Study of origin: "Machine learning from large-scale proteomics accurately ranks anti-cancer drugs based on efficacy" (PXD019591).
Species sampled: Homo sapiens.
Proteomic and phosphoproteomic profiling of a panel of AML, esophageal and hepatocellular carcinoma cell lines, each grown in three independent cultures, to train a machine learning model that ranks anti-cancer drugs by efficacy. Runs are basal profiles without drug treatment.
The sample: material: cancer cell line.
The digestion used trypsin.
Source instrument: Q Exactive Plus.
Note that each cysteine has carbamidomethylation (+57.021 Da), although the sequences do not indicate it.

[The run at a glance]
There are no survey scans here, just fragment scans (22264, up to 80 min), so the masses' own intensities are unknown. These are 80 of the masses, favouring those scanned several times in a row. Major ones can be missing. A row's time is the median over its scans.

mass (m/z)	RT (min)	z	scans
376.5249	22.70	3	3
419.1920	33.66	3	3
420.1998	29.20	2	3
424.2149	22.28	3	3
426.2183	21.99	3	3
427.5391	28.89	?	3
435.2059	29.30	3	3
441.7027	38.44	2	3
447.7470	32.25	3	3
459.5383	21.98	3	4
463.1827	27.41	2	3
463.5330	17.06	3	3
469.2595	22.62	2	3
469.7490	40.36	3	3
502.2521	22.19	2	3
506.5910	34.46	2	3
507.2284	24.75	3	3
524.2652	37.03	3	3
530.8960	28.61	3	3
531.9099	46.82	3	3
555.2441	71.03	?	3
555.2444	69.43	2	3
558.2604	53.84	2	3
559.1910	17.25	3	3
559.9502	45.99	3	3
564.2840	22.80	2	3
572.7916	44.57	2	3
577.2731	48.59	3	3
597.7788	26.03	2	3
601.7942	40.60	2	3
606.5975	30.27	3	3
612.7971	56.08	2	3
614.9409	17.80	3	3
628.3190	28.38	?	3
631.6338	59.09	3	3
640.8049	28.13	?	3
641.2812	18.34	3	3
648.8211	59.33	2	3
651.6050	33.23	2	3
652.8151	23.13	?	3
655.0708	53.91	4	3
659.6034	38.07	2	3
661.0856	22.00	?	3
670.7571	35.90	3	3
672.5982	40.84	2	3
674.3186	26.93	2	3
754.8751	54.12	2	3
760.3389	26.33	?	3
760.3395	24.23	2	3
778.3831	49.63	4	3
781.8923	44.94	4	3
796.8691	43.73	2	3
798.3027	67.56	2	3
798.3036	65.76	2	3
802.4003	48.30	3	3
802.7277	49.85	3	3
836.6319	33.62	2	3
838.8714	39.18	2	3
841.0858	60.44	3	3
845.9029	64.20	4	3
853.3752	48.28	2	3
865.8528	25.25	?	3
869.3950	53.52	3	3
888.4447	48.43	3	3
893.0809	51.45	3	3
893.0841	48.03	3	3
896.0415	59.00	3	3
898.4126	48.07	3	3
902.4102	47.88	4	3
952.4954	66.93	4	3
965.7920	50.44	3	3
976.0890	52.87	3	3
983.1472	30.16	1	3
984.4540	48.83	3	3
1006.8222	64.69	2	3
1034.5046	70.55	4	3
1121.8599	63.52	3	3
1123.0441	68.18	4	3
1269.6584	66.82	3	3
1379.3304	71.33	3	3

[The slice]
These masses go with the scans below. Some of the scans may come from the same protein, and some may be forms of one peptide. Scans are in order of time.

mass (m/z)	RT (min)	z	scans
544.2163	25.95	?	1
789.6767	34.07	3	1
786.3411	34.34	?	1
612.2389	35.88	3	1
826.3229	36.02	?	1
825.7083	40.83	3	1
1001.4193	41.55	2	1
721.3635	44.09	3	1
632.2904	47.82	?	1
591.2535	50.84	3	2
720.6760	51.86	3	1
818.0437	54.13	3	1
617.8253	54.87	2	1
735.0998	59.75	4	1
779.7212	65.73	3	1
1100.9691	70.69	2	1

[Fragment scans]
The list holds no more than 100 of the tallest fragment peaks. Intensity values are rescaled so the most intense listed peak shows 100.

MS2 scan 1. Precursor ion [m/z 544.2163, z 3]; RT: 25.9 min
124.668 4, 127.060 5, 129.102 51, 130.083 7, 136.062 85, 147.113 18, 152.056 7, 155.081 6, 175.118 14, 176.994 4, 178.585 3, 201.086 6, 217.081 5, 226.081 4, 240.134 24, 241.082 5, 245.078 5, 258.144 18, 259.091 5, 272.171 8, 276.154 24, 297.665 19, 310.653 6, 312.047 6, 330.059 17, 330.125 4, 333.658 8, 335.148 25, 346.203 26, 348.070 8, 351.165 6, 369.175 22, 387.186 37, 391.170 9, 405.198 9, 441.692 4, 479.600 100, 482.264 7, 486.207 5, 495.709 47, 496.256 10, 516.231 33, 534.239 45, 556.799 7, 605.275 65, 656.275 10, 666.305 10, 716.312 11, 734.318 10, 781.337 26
Interpretation: EKEIS[Phospho]DDEAEEEK
Conf.: 0.99
Peak identities: 147.113 (y1) | 276.154 (y2) | 405.198 (y3) | 534.239 (y4) | 605.275 (y5) | 734.318 (y6) | 258.144 (b2) | 387.186 (b3) | 129.102 (y1-H2O) | 516.231 (y4-H2O) | 716.312 (y6-H2O) | 240.134 (b2-H2O) | 369.175 (b3-H2O) | 482.264 (b4-H2O)

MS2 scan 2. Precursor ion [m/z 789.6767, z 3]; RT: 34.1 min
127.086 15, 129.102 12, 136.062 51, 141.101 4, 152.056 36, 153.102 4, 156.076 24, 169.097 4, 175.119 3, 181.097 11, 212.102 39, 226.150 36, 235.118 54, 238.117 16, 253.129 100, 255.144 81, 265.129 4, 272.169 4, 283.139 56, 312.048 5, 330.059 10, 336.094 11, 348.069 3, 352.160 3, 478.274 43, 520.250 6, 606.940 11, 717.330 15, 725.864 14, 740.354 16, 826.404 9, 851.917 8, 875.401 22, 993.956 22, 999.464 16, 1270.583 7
Interpretation: GPGAPAS[Phospho]PSASHPQGLDTT[Phospho]PKPH
Conf.: 0.70
Other candidates: GPGAPAS[Phospho]PSASHPQGLDT[Phospho]TPKPH 0.15
The doubt is over which residue is modified.
Peak identities for the leading candidate: 156.076 (y1) | 253.129 (y2) | 478.274 (y4) | 1270.583 (y11) | 875.401 (y16++) | 212.102 (b3) | 283.139 (b4) | 235.118 (y2-H2O) | 826.404 (y16-H3PO4++) | 993.956 (y19-H3PO4++) | 265.129 (b4-H2O) | 520.250 (b7-H3PO4) | 999.464 (b12-H3PO4) | 127.086 (a2) | 255.144 (a4) | 141.101 (internal-AP-CO) | 169.097 (internal-AP) | 336.094 (internal-PAS[Phospho])

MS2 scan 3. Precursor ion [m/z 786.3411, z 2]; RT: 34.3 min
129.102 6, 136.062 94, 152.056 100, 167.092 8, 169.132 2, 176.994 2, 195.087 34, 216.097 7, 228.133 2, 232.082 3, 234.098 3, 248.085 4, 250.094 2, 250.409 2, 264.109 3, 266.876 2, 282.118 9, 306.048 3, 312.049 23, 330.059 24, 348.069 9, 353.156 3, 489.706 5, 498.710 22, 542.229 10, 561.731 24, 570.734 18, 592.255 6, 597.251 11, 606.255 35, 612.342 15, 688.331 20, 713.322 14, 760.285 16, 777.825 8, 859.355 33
Interpretation: HGSYEDAVHSGALND
Conf.: 0.99
Peak identities: 248.085 (y2) | 713.322 (y7) | 195.087 (b2) | 282.118 (b3) | 760.285 (b7) | 859.355 (b8) | 498.710 (b9++) | 542.229 (b10++) | 570.734 (b11++) | 606.255 (b12++) | 264.109 (b3-H2O) | 489.706 (b9-H2O++) | 561.731 (b11-H2O++) | 597.251 (b12-H2O++) | 167.092 (a2) | 777.825 (parent-NH3++) | 216.097 (internal-SGA) | 228.133 (internal-LN) | 353.156 (internal-HSGA)

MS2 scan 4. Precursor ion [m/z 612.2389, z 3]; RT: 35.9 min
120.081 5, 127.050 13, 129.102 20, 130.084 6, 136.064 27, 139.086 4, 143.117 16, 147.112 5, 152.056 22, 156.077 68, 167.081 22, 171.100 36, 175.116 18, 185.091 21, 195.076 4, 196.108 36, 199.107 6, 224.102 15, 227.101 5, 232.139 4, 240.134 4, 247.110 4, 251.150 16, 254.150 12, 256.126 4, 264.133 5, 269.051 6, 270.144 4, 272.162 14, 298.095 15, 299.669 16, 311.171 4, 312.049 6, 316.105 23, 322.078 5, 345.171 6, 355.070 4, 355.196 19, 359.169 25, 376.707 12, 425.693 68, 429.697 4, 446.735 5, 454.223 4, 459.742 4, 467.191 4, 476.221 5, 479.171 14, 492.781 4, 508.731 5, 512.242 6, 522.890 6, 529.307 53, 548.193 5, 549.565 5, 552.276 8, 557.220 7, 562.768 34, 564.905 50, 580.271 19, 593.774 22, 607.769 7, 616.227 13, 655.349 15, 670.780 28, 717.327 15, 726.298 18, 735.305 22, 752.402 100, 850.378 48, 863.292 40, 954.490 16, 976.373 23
Interpretation: TS[Phospho]PEGGIHLSCHYCH
Conf.: 0.85
Other candidates: T[Phospho]SPEGGIHLSCHYCH 0.10
The doubt is over which residue is modified.
Peak identities for the leading candidate: 156.077 (y1) | 316.105 (y2) | 479.171 (y3) | 616.227 (y4) | 863.292 (y6) | 976.373 (y7) | 557.220 (y8++) | 670.780 (y11++) | 735.305 (y12++) | 522.890 (y13+++) | 269.051 (b2) | 298.095 (y2-H2O) | 726.298 (y12-H2O++) | 548.193 (internal-SCHY)

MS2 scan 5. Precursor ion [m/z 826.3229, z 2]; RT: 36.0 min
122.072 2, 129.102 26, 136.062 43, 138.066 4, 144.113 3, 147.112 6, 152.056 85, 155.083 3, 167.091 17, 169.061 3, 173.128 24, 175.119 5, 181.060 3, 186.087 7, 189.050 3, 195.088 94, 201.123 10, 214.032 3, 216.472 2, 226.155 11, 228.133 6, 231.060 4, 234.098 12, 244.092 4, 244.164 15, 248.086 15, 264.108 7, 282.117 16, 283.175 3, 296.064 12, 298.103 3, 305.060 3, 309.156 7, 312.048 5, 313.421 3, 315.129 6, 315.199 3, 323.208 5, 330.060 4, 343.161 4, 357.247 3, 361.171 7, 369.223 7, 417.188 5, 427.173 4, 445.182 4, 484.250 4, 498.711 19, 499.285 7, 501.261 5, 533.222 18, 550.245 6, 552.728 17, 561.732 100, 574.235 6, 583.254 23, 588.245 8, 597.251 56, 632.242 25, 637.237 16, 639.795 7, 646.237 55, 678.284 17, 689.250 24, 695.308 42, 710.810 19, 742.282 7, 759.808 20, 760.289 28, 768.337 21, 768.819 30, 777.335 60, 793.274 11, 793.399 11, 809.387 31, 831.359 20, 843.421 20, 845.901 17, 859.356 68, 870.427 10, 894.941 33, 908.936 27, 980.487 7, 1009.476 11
Relative to scan 3, the neutral mass is about 79.96 Da heavier. Recurring here: scan 3's b2, b3, b7, b8, b9++ and y2. Moved by the same mass, divided by the ion's charge: that scan's b12++ to 646.237, y7 to 793.274.
Interpretation: HGSYEDAVHS[Phospho]GALND
Conf.: 0.99
Peak identities: 248.086 (y2) | 361.171 (y3) | 793.274 (y7) | 195.088 (b2) | 282.117 (b3) | 445.182 (b4) | 574.235 (b5) | 689.250 (b6) | 760.289 (b7) | 859.356 (b8) | 498.711 (b9++) | 646.237 (b12++) | 759.808 (b14++) | 231.060 (y2-NH3) | 343.161 (y3-H2O) | 695.308 (y7-H3PO4) | 264.108 (b3-H2O) | 427.173 (b4-H2O) | 742.282 (b7-H2O) | 533.222 (b10-H3PO4++) | 561.732 (b11-H3PO4++) | 597.251 (b12-H3PO4++) | 637.237 (b12-H2O++) | 710.810 (b14-H3PO4++) | 167.091 (a2) | 417.188 (a4) | 831.359 (a8) | 777.335 (parent-H3PO4++) | 228.133 (internal-LN) | 296.064 (internal-S[Phospho]GA)

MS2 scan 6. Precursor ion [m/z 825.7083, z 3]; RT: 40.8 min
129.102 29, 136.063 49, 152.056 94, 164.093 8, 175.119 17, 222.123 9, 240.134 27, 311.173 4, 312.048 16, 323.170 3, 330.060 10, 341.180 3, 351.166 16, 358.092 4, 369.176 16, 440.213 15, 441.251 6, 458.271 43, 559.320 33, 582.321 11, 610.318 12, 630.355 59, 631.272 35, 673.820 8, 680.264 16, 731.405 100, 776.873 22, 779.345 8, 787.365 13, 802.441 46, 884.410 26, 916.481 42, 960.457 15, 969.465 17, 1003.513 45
Interpretation: [Gln->pyro-Glu]-QKEAGLSQS[Phospho]HDDLSNATATPSVR
Conf.: 0.85
Other candidates: [Gln->pyro-Glu]-QKEAGLS[Phospho]QSHDDLSNATATPSVR 0.15
The doubt is over which residue is modified.
Peak identities for the leading candidate: 175.119 (y1) | 458.271 (y4) | 559.320 (y5) | 630.355 (y6) | 731.405 (y7) | 802.441 (y8) | 916.481 (y9) | 1003.513 (y10) | 240.134 (b2) | 369.176 (b3) | 440.213 (b4) | 610.318 (b6) | 680.264 (b12++) | 776.873 (y15-H3PO4++) | 884.410 (y17-H3PO4++) | 969.465 (y19-H3PO4++) | 222.123 (b2-H2O) | 351.166 (b3-H2O) | 631.272 (b12-H3PO4++) | 341.180 (a3) | 582.321 (a6)

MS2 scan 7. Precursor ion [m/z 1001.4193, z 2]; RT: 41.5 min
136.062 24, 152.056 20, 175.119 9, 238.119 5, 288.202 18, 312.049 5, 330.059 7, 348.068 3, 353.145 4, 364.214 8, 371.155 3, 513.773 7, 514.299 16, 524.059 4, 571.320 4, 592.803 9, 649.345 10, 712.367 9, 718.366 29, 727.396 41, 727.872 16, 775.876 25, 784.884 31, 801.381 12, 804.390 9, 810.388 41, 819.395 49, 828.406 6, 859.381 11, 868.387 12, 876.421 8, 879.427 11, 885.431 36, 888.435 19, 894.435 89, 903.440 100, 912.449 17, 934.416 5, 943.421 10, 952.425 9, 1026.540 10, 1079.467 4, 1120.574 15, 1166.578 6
Interpretation: APS[Phospho]DS[Phospho]SLGTPSDGRPELR
Conf.: 0.45
Other candidates: APS[Phospho]DSS[Phospho]LGTPSDGRPELR 0.35; APSDS[Phospho]S[Phospho]LGTPSDGRPELR 0.10
The doubt is over which residue is modified.
Peak identities for the leading candidate: 175.119 (y1) | 288.202 (y2) | 514.299 (y4) | 1026.540 (y9) | 513.773 (y9++) | 592.803 (y11++) | 649.345 (y12++) | 912.449 (y8-NH3) | 784.884 (y15-H3PO4++) | 868.387 (y16-H3PO4++) | 238.119 (b3-H3PO4) | 353.145 (b4-H3PO4) | 952.425 (parent-H3PO4++)

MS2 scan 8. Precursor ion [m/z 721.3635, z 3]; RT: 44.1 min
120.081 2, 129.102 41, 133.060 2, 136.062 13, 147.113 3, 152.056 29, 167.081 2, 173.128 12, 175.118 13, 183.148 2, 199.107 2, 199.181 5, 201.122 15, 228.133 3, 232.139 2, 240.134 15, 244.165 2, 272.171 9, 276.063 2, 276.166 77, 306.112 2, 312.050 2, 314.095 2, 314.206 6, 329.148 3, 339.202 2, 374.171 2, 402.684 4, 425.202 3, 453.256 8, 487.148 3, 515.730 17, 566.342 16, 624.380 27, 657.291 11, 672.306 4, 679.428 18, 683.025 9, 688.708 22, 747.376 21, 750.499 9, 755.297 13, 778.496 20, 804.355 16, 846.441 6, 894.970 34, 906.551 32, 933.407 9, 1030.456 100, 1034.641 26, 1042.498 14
Interpretation: NRLS[Phospho]LLVQKPEFHEDTR
Conf.: 0.99
Peak identities: 175.118 (y1) | 276.166 (y2) | 657.291 (y5) | 329.148 (y5++) | 804.355 (y6) | 402.684 (y6++) | 933.407 (y7) | 1030.456 (y8) | 515.730 (y8++) | 453.256 (b4-H3PO4) | 566.342 (b5-H3PO4) | 679.428 (b6-H3PO4) | 778.496 (b7-H3PO4) | 906.551 (b8-H3PO4) | 1034.641 (b9-H3PO4) | 894.970 (b15-H3PO4++) | 688.708 (parent-H3PO4+++) | 228.133 (internal-VQ) | 374.171 (internal-PEF) | 755.297 (internal-PEFHED) | 120.081 (imm(F))

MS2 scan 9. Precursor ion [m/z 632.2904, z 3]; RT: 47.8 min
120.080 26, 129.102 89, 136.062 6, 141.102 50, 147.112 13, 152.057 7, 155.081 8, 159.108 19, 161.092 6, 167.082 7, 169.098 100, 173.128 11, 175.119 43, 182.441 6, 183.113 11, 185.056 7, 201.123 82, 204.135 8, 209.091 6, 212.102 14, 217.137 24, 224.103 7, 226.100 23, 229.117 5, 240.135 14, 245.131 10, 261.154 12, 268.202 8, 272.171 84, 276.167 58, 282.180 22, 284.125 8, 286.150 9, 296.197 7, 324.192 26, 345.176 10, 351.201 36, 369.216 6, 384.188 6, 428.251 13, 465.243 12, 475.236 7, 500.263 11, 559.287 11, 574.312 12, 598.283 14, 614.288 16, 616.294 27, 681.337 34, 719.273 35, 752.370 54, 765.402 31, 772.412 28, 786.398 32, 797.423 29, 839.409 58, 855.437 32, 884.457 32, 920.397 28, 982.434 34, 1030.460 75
Interpretation: KTDPSSLGATSAS[Phospho]FNFGK
Conf.: 0.98
Peak identities: 147.112 (y1) | 204.135 (y2) | 351.201 (y3) | 465.243 (y4) | 345.176 (b3) | 616.294 (b6) | 786.398 (b8) | 129.102 (y1-H2O) | 681.337 (y6-H3PO4) | 752.370 (y7-H3PO4) | 839.409 (y8-H3PO4) | 598.283 (b6-H2O) | 120.080 (imm(F))

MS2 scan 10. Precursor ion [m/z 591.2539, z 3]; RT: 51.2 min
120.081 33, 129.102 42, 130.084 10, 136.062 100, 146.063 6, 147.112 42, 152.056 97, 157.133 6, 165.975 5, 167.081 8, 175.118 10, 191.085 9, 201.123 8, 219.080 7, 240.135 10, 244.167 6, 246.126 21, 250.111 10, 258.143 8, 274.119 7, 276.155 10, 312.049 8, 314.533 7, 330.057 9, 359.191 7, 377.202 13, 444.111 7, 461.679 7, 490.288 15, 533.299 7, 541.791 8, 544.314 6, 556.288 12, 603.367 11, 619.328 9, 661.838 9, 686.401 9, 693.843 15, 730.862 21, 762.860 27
Interpretation: MSS[Phospho]PCHIEM[Oxidation]ILTEK
Conf.: 0.95
Peak identities: 147.112 (y1) | 276.155 (y2) | 377.202 (y3) | 490.288 (y4) | 603.367 (y5) | 693.843 (y11++) | 219.080 (b2) | 129.102 (y1-H2O) | 130.084 (y1-NH3) | 258.143 (y2-H2O) | 359.191 (y3-H2O) | 556.288 (y9-H2O++) | 661.838 (y11-CH4SO++) | 191.085 (a2)

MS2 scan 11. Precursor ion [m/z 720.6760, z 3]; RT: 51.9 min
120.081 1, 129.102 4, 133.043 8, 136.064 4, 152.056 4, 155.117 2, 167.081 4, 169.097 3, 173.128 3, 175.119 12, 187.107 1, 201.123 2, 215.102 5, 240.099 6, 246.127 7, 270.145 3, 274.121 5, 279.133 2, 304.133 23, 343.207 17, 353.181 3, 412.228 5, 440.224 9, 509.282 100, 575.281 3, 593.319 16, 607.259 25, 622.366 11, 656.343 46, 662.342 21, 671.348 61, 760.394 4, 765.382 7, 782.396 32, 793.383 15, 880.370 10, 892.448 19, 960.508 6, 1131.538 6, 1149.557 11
Interpretation: VDSPSHGLVTSSLCIPS[Phospho]PAR
Conf.: 0.90
Peak identities: 175.119 (y1) | 343.207 (y3) | 607.259 (y5) | 304.133 (y5++) | 880.370 (y7) | 215.102 (b2) | 793.383 (b8) | 892.448 (b9) | 412.228 (y4-H3PO4) | 509.282 (y5-H3PO4) | 622.366 (y6-H3PO4) | 782.396 (y7-H3PO4) | 1149.557 (b12-H2O) | 575.281 (b12-H2O++) | 187.107 (a2) | 765.382 (a8) | 169.097 (internal-PA) | 173.128 (internal-VT-CO) | 201.123 (internal-VT) | 246.127 (internal-LC-CO) | 274.121 (internal-LC) | 133.043 (imm(C(cam)))

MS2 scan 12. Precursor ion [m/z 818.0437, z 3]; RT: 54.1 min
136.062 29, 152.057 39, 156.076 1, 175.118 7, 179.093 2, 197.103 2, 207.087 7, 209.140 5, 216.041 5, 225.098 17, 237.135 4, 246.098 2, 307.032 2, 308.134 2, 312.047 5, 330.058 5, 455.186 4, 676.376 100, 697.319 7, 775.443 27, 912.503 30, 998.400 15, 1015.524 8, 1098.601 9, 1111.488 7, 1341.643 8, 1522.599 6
Interpretation: HSTELEDDAIY[Phospho]SVHVPAGLYR
Conf.: 0.95
Peak identities: 175.118 (y1) | 676.376 (y6) | 775.443 (y7) | 912.503 (y8) | 1098.601 (y10) | 1341.643 (y11) | 225.098 (b2) | 455.186 (b4) | 697.319 (b6) | 998.400 (b9) | 1111.488 (b10) | 207.087 (b2-H2O) | 308.134 (b3-H2O) | 1522.599 (b13-H2O) | 197.103 (a2) | 209.140 (internal-VH-CO) | 237.135 (internal-VH) | 216.041 (imm(Y(ph)))

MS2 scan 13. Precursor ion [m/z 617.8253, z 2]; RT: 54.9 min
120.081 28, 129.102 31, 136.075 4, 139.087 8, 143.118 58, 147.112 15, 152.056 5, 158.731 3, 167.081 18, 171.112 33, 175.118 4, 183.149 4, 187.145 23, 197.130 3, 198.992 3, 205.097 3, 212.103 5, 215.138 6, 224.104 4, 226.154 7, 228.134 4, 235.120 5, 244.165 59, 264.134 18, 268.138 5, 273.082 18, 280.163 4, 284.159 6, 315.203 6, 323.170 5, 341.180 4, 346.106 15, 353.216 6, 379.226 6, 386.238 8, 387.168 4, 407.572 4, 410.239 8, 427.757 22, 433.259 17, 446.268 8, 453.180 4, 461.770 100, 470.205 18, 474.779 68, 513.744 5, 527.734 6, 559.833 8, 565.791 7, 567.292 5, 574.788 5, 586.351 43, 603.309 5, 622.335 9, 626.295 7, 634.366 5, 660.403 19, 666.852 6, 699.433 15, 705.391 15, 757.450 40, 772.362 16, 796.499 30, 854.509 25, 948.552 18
Interpretation: GITS[Phospho]PISLAAPK
Conf.: 0.95
Peak identities: 147.112 (y1) | 244.165 (y2) | 315.203 (y3) | 386.238 (y4) | 586.351 (y6) | 699.433 (y7) | 796.499 (y8) | 171.112 (b2) | 129.102 (y1-H2O) | 226.154 (y2-H2O) | 433.259 (y9-H3PO4++) | 341.180 (b4-H3PO4) | 143.118 (a2) | 353.216 (internal-LAAP)

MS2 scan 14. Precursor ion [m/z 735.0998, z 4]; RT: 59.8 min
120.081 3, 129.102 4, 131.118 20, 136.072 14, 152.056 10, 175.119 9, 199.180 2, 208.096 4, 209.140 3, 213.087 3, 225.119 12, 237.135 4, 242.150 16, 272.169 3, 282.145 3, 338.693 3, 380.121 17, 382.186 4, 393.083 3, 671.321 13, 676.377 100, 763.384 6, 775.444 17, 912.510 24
Compared with scan 12, the neutral mass is about 485.26 Da heavier. Shared peaks include scan 12's y1, y6, y7 and y8.
Interpretation: LQPFHSTELEDDAIY[Phospho]SVHVPAGLYR
Conf.: 0.55
Other candidates: LQPFHSTELEDDAIYS[Phospho]VHVPAGLYR 0.35
The doubt is over which residue is modified.
Peak identities for the leading candidate: 175.119 (y1) | 676.377 (y6) | 338.693 (y6++) | 775.444 (y7) | 912.510 (y8) | 671.321 (y11++) | 763.384 (y13++) | 242.150 (b2) | 209.140 (internal-VH-CO) | 237.135 (internal-VH) | 382.186 (internal-PFH) | 120.081 (imm(F))

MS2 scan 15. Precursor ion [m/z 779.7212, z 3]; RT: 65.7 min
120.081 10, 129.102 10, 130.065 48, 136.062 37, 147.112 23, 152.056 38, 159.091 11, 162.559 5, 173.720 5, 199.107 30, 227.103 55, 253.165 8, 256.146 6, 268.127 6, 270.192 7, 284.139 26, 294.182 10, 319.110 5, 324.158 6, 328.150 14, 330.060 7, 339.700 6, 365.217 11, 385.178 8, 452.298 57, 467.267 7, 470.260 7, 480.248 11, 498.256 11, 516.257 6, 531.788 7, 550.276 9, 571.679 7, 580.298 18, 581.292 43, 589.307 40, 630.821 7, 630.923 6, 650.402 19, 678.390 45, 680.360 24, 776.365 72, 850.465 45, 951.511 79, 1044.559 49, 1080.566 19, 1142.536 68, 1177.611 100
Interpretation: IRLS[Phospho]PEPWTPETGLVTDAFK
Conf.: 0.99
Peak identities: 147.112 (y1) | 294.182 (y2) | 365.217 (y3) | 480.248 (y4) | 581.292 (y5) | 680.360 (y6) | 850.465 (y8) | 951.511 (y9) | 1080.566 (y10) | 1177.611 (y11) | 589.307 (y11++) | 270.192 (b2) | 550.276 (b4) | 776.365 (b6) | 129.102 (y1-H2O) | 580.298 (y11-H2O++) | 630.821 (y12-H2O++) | 253.165 (b2-NH3) | 452.298 (b4-H3PO4) | 678.390 (b6-H3PO4) | 339.700 (b6-H3PO4++) | 1142.536 (b9-H2O) | 531.788 (b9-H3PO4++) | 199.107 (internal-TP) | 227.103 (internal-PE) | 256.146 (internal-PW-CO) | 284.139 (internal-PW) | 324.158 (internal-PEP) | 328.150 (internal-TPE) | 498.256 (internal-PETGL) | 120.081 (imm(F)) | 159.091 (imm(W))

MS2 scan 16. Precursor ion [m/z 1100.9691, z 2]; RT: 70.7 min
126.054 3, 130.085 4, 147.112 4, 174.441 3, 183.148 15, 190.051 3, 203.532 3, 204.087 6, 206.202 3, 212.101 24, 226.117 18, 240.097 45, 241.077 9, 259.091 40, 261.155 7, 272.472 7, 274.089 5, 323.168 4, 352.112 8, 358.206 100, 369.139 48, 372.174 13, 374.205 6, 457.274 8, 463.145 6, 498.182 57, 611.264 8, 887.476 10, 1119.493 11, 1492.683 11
Interpretation: [Gln->pyro-Glu]-QQEELPIYSS[Phospho]DFEDVPNK
Conf.: 0.50
Other candidates: [Gln->pyro-Glu]-QQEELPIYS[Phospho]SDFEDVPNK 0.50
The doubt is over which residue is modified.
Peak identities for the leading candidate: 147.112 (y1) | 261.155 (y2) | 358.206 (y3) | 457.274 (y4) | 240.097 (b2) | 369.139 (b3) | 498.182 (b4) | 611.264 (b5) | 130.085 (y1-NH3) | 1119.493 (y10-H3PO4) | 1492.683 (y13-H3PO4) | 352.112 (b3-NH3) | 212.101 (a2) | 259.091 (internal-EE) | 372.174 (internal-EEL) | 374.205 (internal-PIY)

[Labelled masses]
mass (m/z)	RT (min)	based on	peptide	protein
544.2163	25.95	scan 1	EKEIS[Phospho]DDEAEEEK	HSP90AB1
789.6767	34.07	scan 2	GPGAPAS[Phospho]PSASHPQGLDTT[Phospho]PKPH (site uncertain)	ARHGAP4
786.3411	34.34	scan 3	HGSYEDAVHSGALND	TCP1
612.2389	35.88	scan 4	TS[Phospho]PEGGIHLSCHYCH (site uncertain)	ZMYM3
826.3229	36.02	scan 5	HGSYEDAVHS[Phospho]GALND	TCP1
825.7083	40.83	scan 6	[Gln->pyro-Glu]-QKEAGLSQS[Phospho]HDDLSNATATPSVR (site uncertain)	C2CD2L
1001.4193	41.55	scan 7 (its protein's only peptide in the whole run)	APS[Phospho]DS[Phospho]SLGTPSDGRPELR (site uncertain)	TRIP10 (rests on one peptide)
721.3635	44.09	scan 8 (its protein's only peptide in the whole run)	NRLS[Phospho]LLVQKPEFHEDTR	RGS18 (rests on one peptide)
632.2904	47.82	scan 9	KTDPSSLGATSAS[Phospho]FNFGK	NUP50
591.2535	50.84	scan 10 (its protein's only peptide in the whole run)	MSS[Phospho]PCHIEM[Oxidation]ILTEK	RPL17 (rests on one peptide)
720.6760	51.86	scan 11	VDSPSHGLVTSSLCIPS[Phospho]PAR	DAXX
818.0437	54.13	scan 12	HSTELEDDAIY[Phospho]SVHVPAGLYR	GIT1
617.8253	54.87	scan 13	GITS[Phospho]PISLAAPK	PAPOLA
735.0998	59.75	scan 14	LQPFHSTELEDDAIY[Phospho]SVHVPAGLYR (site uncertain)	GIT1
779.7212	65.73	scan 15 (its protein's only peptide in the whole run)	IRLS[Phospho]PEPWTPETGLVTDAFK	ACSL3 (rests on one peptide)
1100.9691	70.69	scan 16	[Gln->pyro-Glu]-QQEELPIYSS[Phospho]DFEDVPNK (site uncertain)	SETD2

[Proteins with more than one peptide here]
- Scans 12 and 14: 2 peptides of ARF GTPase-activating protein GIT1 (GIT1, Q9Y2X7). These scans cover residues 531-555 of its 761 residues.